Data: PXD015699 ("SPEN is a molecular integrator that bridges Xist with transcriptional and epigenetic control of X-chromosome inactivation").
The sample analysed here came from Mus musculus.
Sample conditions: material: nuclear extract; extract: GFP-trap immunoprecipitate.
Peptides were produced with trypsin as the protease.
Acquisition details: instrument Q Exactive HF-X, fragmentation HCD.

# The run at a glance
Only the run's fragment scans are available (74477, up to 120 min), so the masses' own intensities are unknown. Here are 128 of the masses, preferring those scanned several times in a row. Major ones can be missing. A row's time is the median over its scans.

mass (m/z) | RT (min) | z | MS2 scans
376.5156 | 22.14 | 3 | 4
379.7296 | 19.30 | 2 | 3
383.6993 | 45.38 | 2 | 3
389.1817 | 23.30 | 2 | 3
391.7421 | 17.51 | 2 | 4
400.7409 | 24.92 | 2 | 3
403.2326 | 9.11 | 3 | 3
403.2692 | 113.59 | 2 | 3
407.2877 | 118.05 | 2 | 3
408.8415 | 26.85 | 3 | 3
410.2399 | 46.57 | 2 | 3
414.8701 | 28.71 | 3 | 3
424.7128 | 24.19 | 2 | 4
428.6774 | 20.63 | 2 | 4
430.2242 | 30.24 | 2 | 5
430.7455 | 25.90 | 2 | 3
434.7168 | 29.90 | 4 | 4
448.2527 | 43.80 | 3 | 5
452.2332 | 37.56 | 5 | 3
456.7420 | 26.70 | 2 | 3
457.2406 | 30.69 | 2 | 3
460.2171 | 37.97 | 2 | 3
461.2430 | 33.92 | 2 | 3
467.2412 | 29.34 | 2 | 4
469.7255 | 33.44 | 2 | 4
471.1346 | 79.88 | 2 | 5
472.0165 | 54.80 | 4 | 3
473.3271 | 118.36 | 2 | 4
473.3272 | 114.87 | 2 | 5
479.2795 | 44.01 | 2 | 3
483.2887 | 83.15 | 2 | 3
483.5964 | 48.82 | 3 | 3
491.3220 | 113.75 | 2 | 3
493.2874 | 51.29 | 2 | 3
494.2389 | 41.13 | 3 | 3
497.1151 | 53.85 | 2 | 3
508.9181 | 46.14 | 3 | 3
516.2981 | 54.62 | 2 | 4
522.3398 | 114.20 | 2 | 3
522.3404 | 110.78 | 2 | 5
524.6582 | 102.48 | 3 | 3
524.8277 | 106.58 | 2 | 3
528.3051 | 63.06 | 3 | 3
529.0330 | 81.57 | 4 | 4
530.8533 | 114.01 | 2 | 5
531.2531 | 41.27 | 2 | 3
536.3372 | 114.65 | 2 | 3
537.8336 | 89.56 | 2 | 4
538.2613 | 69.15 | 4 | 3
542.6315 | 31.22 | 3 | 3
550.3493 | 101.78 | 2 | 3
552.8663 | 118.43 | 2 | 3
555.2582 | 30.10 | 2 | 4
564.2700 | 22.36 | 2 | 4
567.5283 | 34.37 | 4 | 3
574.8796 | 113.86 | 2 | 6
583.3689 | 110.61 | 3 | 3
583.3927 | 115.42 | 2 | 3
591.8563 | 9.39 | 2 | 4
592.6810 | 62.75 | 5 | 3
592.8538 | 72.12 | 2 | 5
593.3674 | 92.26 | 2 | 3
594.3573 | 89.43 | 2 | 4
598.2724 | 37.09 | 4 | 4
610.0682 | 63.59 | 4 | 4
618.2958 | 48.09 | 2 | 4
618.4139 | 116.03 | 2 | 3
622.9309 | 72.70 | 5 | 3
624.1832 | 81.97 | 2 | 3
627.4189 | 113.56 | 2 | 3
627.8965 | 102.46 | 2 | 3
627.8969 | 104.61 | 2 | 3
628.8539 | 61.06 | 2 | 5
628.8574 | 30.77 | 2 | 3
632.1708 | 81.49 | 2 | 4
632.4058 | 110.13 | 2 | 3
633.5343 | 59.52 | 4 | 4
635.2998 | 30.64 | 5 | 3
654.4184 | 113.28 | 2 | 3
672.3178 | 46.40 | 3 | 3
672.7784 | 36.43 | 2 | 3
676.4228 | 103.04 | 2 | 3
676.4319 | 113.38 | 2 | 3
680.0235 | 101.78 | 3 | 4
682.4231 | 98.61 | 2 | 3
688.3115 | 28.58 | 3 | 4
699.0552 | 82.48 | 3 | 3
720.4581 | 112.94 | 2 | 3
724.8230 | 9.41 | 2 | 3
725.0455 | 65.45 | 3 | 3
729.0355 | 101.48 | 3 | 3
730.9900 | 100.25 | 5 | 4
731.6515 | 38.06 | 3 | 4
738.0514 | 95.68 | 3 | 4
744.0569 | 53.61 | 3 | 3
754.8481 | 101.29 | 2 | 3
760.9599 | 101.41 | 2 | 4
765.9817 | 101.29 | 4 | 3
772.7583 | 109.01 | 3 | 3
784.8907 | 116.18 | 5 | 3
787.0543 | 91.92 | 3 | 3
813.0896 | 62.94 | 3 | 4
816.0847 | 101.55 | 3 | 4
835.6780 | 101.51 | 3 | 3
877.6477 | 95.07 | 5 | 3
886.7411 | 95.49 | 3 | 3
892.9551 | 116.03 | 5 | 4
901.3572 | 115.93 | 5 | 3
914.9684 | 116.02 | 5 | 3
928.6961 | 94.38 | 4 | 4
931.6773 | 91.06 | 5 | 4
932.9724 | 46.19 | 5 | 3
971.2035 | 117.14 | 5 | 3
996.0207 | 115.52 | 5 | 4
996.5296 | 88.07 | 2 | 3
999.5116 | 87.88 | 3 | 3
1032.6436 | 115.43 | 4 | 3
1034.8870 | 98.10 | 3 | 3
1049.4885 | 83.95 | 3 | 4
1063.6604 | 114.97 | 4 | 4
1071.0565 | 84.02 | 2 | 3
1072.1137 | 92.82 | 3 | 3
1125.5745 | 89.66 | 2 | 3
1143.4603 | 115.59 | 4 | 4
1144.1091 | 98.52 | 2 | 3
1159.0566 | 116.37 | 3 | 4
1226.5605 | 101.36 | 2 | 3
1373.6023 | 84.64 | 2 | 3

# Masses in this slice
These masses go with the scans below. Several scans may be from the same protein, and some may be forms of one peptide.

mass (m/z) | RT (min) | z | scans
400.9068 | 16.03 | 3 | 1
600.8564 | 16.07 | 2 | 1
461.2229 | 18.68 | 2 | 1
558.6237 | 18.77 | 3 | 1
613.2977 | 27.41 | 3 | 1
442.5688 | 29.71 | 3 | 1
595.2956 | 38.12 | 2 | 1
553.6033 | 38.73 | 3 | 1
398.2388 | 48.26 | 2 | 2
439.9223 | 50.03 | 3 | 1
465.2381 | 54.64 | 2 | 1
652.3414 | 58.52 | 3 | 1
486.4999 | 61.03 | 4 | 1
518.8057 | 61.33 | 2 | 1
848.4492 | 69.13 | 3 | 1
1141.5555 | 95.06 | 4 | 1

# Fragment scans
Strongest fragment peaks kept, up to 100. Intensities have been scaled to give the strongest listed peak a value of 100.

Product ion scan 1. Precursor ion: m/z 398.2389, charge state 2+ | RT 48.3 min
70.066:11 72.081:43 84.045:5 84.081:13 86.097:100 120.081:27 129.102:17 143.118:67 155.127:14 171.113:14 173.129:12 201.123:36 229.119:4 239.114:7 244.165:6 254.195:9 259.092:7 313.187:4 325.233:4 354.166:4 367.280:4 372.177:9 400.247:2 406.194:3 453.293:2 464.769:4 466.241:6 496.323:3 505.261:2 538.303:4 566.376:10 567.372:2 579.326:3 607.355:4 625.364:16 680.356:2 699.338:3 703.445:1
Peak annotations:
155.13  y1 +K(+8.01)
254.20  y2 +V
367.28  y3 +L
496.32  y4 +E
625.36  y5 +E
313.19  y5++
171.11  b2 +GL
607.36  y5-H2O
143.12  a2
259.09  internal EE
354.17  internal LEE-H2O
372.18  internal LEE
72.08  immonium V
84.05  immonium E-H2O
86.10  immonium L/I
First choice: GLEELVK(+8.01)
Est. probability: 0.99

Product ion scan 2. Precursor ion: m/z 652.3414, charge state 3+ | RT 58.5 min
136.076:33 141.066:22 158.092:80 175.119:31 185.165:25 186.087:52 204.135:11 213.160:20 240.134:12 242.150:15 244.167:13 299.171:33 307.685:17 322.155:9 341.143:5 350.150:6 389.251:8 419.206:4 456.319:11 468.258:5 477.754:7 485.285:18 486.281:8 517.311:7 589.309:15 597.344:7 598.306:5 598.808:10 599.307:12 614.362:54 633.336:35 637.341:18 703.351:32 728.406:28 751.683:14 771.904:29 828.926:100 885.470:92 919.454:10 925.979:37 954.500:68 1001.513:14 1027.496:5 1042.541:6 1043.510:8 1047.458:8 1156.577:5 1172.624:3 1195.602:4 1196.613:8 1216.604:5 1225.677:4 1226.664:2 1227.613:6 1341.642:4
Peak annotations:
175.12  y1 +R
389.25  y3 +TL
517.31  y4 +Q
614.36  y5 +P
307.69  y5++
728.41  y6 +N
954.50  y8 +PE
477.75  y8++
1216.60  y10 +FD
771.90  y13++ +GIR
828.93  y14++ +N
885.47  y15++ +L
186.09  b2 +NA
299.17  b3 +L
1001.51  b9
1227.61  b11 +PE
158.09  a2
341.14  internal PEN
419.21  internal RFD
First choice: NALNGIRFDPENPQTLR
Est. probability: 0.99

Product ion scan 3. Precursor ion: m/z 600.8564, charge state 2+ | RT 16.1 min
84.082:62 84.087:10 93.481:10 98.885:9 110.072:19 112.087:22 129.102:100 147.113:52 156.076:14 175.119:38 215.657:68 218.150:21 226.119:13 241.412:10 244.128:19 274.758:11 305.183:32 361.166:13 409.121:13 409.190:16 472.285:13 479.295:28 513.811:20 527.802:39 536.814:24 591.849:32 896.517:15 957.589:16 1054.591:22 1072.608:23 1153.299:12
Peak annotations:
147.11  y1 +K
218.15  y2 +A
305.18  y3 +S
957.59  y9
479.30  y9++
1072.61  y10 +D
536.81  y10++
244.13  b2 +KD
896.52  b8
1054.59  b10 +SA
527.80  b10++
129.10  y1-H2O
226.12  b2-H2O
591.85  parent-H2O++
84.08  immonium K-NH3
112.09  immonium R-NH3
First choice: KDKSRAPISAK
Est. probability: 0.99

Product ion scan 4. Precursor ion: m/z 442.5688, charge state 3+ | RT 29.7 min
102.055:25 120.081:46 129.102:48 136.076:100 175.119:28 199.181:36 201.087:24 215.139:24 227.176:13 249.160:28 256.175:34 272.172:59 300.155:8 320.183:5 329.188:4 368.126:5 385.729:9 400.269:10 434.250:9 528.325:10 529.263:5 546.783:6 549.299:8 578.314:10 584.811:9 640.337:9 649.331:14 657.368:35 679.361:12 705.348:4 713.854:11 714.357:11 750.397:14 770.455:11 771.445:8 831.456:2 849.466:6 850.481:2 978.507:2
Peak annotations:
578.31  y5
679.36  y6 +T
750.40  y7 +A
849.47  y8 +V
978.51  y9 +E
831.46  y8-H2O
249.16  a2
300.16  internal AEV
102.06  immonium E
136.08  immonium Y
First choice: YLAEVATGDDK(+8.01)K(+8.01)
Est. probability: 0.80
Close rivals: something else (0.20)

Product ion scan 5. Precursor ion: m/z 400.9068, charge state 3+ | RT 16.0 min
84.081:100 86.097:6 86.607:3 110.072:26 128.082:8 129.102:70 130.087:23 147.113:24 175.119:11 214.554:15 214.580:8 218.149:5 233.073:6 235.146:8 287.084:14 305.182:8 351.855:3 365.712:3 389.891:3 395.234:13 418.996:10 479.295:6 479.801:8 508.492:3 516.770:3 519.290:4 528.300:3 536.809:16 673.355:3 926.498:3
Same neutral mass as scan 3, at another charge and at about the same time. Shared peaks include that scan's y1, y2, y3, y9++ and y10++.
Peak annotations:
147.11  y1 +K
218.15  y2 +A
305.18  y3 +S
479.30  y9++
536.81  y10++ +D
129.10  y1-H2O
130.09  y1-NH3
528.30  y10-NH3++
519.29  b10-NH3++
395.23  parent-NH3+++
84.08  immonium K-NH3
86.10  immonium L/I
First choice: KDKSRAPISAK
Est. probability: 0.99

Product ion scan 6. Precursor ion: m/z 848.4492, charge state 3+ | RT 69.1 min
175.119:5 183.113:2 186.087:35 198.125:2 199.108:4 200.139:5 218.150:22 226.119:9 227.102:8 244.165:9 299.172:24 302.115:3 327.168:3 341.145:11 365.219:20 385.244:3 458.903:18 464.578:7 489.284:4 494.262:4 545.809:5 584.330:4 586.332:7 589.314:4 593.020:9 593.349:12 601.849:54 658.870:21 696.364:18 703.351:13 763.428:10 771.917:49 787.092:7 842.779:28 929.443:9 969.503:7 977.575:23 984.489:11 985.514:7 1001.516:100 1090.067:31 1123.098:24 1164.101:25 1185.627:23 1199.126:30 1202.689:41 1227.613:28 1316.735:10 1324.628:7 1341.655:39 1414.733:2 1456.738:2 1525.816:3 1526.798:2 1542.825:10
Compared with scan 2, the neutral mass is about 588.32 Da heavier. Recurring here: that scan's b2, b3, b9 and b11. Moved by the same mass, divided by the ion's charge: scan 2's y3 to 977.58 (y8 here), y5 to 1202.69 (y10 here), y5++ to 601.85 (y10++ here), y6 to 1316.74 (y11 here), y8 to 1542.83 (y13 here).
Peak annotations:
218.15  y2 +AK
365.22  y3 +F
183.11  y3++
494.26  y4 +E
977.58  y8
1202.69  y10 +PQ
601.85  y10++
1316.74  y11 +N
658.87  y11++
1542.83  y13 +PE
771.92  y13++
1123.10  y19++
186.09  b2 +NA
299.17  b3 +L
1001.52  b9
1227.61  b11 +PE
1341.66  b12 +N
1090.07  b19++
1199.13  b21++ +FA
200.14  y2-H2O
984.49  b9-NH3
1324.63  b12-NH3
842.78  parent-NH3+++
198.13  internal PQ-CO
199.11  internal PE-CO
226.12  internal PQ
227.10  internal PE
327.17  internal PQT
341.15  internal PEN
First choice: NALNGIRFDPENPQTLRLEFAK
Est. probability: 0.90

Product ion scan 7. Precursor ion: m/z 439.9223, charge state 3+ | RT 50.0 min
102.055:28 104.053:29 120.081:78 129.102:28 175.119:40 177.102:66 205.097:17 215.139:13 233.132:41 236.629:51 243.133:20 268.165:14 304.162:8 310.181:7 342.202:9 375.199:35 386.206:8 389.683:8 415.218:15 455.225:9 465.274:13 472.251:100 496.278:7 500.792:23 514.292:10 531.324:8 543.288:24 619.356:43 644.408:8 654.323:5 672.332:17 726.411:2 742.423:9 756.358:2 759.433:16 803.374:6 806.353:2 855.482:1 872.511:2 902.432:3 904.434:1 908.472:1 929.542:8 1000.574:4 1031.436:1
Peak annotations:
531.32  y4
644.41  y5 +L
759.43  y6 +D
872.51  y7 +I
929.54  y8 +G
465.27  y8++
1000.57  y9 +A
500.79  y9++
205.10  b2 +GF
129.10  y1-H2O
386.21  y3-NH3
177.10  a2
342.20  internal IDL
120.08  immonium F
First choice: GFIAGIDLKQQK
Est. probability: 0.99
Further peaks fit a co-eluting peptide: ATLEVMEAPAER, charge 3, m/z 439.56; its peaks: y1 175.12, y2 304.16, y3 375.20, b4 415.22, y4 472.25, y5 543.29, y6 672.33, y7 803.37

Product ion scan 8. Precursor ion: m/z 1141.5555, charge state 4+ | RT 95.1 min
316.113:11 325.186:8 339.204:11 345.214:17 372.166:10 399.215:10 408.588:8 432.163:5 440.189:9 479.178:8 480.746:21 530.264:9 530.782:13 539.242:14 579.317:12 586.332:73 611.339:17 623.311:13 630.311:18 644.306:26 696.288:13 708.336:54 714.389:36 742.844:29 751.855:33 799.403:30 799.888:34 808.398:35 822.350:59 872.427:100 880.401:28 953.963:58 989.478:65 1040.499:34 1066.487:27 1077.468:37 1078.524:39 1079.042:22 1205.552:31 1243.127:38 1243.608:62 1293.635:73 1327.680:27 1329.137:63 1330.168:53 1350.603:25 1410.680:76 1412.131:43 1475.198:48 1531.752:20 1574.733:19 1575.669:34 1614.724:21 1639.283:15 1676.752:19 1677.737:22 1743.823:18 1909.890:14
Peak annotations:
345.21  y3 +TPK
579.32  y5 +AY
1243.13  y21++
1293.64  y22++ +T
1329.14  y23++ +A
1410.68  y24++ +Y
822.35  b6
440.19  b7++ +G
1077.47  b9 +PT
539.24  b9++
644.31  b11++ +PI
708.34  b12++ +Q
751.86  b13++ +S
808.40  b14++ +L
1743.82  b15 +Q
872.43  b15++
953.96  b16++ +Y
989.48  b17++ +A
742.84  b13-H2O++
799.40  b14-H2O++
799.89  b14-NH3++
339.20  internal PIQ
First choice: SDRYYHGPTPIQSLQYATSQDIINSFQSIRQEMEAYTPK
Est. probability: 0.90

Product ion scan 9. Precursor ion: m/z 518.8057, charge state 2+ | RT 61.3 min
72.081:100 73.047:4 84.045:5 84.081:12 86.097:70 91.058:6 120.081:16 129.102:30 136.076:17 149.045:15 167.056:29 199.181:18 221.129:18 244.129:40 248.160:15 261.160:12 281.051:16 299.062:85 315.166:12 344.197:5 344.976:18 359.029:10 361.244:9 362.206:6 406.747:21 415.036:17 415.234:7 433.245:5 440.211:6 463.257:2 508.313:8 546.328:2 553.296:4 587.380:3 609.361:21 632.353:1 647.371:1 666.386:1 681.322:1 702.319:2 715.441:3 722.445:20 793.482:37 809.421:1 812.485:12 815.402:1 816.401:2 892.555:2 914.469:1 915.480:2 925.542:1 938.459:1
Peak annotations:
248.16  y2 +TK
361.24  y3 +L
508.31  y4 +F
609.36  y5 +T
722.45  y6 +I
793.48  y7 +A
892.56  y8 +V
244.13  b3 +SGV
315.17  b4 +A
129.10  y1-H2O
261.16  internal FL
344.20  internal ITF-H2O
362.21  internal ITF
433.25  internal AITF
463.26  internal TFLT
72.08  immonium V
84.08  immonium K-NH3
86.10  immonium L/I
120.08  immonium F
First choice: SGVAITFLTK
Est. probability: 0.99

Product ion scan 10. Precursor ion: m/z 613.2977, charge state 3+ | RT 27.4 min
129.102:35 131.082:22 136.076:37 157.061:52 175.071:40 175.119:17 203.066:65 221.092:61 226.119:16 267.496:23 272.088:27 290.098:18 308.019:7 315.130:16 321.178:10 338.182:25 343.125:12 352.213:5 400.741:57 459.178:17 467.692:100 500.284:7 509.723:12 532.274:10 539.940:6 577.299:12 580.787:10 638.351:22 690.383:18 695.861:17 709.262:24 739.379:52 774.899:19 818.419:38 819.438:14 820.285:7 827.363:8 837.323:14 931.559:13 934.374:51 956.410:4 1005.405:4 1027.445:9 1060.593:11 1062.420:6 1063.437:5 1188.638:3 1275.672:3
Peak annotations:
321.18  y3 +SSK
577.30  y5 +QQ
690.38  y6 +I
931.56  y8 +IK
1060.59  y9 +E
638.35  y11++ +SQ
695.86  y12++ +D
739.38  y13++ +S
774.90  y14++ +A
818.42  y15++ +S
203.07  b2 +SD
290.10  b3 +S
129.10  y1-H2O
400.74  y7-H2O++
272.09  b3-H2O
343.13  b4-H2O
175.07  a2
First choice: SDSASDSQEIKIQQSSK
Est. probability: 0.99

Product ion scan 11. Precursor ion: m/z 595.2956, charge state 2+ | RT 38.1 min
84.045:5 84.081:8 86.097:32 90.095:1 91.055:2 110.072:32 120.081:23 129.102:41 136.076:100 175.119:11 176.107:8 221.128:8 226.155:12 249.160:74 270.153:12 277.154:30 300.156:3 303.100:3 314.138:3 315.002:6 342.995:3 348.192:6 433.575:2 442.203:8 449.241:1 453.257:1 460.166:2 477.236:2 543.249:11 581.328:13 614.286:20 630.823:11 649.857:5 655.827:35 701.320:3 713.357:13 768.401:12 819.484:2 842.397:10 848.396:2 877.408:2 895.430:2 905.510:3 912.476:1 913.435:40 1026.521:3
Peak annotations:
270.15  y2 +DK(+8.01)
442.20  y4 +GD
543.25  y5 +T
614.29  y6 +A
713.36  y7 +V
842.40  y8 +E
913.44  y9 +A
1026.52  y10 +L
277.15  b2 +YL
348.19  b3 +A
477.24  b4 +E
895.43  y9-H2O
249.16  a2
449.24  a4
300.16  internal AEV
84.05  immonium E-H2O
86.10  immonium L/I
136.08  immonium Y
First choice: YLAEVATGDDK(+8.01)
Est. probability: 0.99

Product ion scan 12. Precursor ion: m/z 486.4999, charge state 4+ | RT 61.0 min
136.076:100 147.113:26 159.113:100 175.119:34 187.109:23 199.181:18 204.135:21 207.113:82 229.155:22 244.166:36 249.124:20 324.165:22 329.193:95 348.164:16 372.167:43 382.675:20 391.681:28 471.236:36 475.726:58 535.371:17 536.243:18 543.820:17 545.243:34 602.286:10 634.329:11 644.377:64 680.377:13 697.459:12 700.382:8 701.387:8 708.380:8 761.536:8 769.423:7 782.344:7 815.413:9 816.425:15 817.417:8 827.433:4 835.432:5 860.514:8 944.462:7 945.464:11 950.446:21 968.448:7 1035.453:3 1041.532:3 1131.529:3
Peak annotations:
229.16  y2 +PL
348.16  b6++
782.34  b7 +S
391.68  b7++
968.45  b9 +VS
1131.53  b10 +Y
382.68  b7-H2O++
950.45  b9-H2O
475.73  b9-H2O++
324.17  internal SHV
372.17  internal FSH
471.24  internal FSHV
136.08  immonium Y
First choice: RTHNGESVSYLFSHVPL
Est. probability: 0.70
Close rivals: something else (0.30)

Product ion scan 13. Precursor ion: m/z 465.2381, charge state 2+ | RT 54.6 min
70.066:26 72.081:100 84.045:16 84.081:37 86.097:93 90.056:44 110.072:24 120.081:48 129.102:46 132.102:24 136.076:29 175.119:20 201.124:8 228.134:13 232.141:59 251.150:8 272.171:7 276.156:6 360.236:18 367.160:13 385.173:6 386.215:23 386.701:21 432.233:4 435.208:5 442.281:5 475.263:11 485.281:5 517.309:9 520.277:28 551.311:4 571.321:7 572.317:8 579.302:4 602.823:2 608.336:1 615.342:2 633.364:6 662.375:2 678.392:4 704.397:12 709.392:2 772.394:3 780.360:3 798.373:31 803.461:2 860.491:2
Peak annotations:
175.12  y1 +R
272.17  y2 +P
571.32  y5 +ADL
70.07  immonium P
84.08  immonium K-NH3
86.10  immonium L/I
First choice: KDDADLPR
Est. probability: 0.90

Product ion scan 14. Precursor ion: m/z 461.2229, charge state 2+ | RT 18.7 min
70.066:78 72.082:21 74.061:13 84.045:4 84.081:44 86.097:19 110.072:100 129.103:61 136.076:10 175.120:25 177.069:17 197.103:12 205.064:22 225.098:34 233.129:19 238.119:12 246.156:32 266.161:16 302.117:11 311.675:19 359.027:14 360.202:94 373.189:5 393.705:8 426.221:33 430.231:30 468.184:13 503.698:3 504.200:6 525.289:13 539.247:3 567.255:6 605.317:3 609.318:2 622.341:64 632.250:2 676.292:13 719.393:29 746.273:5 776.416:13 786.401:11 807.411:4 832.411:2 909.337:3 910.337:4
Peak annotations: none
First choice: no reliable match

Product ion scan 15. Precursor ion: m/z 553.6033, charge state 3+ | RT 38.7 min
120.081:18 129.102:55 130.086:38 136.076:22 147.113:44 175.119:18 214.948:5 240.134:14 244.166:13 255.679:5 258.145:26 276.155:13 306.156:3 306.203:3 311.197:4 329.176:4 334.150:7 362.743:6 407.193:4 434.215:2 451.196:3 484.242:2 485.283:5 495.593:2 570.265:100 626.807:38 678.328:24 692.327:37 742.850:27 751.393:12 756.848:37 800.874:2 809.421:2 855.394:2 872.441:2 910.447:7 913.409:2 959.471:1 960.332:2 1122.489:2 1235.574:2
Peak annotations:
147.11  y1 +K
276.16  y2 +E
407.19  y3 +M
692.33  y6 +GDL
855.39  y7 +Y
329.18  b5++
484.24  b7++ +FY
570.27  b9++ +GD
626.81  b10++ +L
756.85  b12++ +ME
129.10  y1-H2O
130.09  y1-NH3
258.15  y2-H2O
678.33  y11-H2O++
742.85  y12-H2O++
1122.49  b9-NH3
1235.57  b10-NH3
120.08  immonium F
136.08  immonium Y
First choice: REQSRFYGDLMEK
Est. probability: 0.99

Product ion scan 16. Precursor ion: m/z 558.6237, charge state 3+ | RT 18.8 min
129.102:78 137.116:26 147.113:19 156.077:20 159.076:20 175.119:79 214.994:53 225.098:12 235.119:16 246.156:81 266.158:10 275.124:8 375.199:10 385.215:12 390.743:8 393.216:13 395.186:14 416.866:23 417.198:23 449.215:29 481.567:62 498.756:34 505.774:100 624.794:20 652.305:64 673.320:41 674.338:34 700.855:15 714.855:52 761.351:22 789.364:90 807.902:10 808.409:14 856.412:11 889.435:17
Peak annotations:
175.12  y1 +R
246.16  y2 +A
375.20  y3 +E
889.44  y7
393.22  b6++
714.86  b11++
First choice: RRTLEEKEQEEAR
Est. probability: 0.90

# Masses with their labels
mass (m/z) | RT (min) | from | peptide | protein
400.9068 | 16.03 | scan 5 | KDKSRAPISAK | Prps1 (or a close relative)
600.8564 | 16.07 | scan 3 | KDKSRAPISAK | Prps1 (or a close relative)
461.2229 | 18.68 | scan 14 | unknown | -
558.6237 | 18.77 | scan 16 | RRTLEEKEQEEAR | Ddx23
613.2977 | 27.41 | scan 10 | SDSASDSQEIKIQQSSK | Nmt2
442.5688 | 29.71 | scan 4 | YLAEVATGDDK(+8.01)K(+8.01) (uncertain) | Sfn, if the peptide is right
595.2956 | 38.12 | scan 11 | YLAEVATGDDK(+8.01) | Sfn
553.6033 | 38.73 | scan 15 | REQSRFYGDLMEK | Ddx23
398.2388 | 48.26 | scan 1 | GLEELVK(+8.01) | Flnb
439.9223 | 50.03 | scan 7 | GFIAGIDLKQQK | Ddx23
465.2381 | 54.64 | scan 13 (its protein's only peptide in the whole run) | KDDADLPR | Robo2 (rests on one peptide)
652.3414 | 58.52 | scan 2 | NALNGIRFDPENPQTLR | Rbpms2
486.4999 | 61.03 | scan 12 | RTHNGESVSYLFSHVPL (uncertain) | Prps1 (or a close relative), if the peptide is right
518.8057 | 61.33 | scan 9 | SGVAITFLTK | Ddx23
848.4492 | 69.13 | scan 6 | NALNGIRFDPENPQTLRLEFAK | Rbpms2
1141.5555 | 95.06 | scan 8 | SDRYYHGPTPIQSLQYATSQDIINSFQSIRQEMEAYTPK | Gtf2h1

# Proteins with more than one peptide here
- Scans 2 and 6: 2 peptides of RNA-binding protein with multiple splicing 2 (Rbpms2, Q8VC52). These scans cover residues 80-101 of its 206 residues.
- Scans 7, 9, 15 and 16: 4 peptides of Probable ATP-dependent RNA helicase DDX23 (Ddx23, D3Z0M9). These scans cover residues 301-338 and 760-769 of its 819 residues.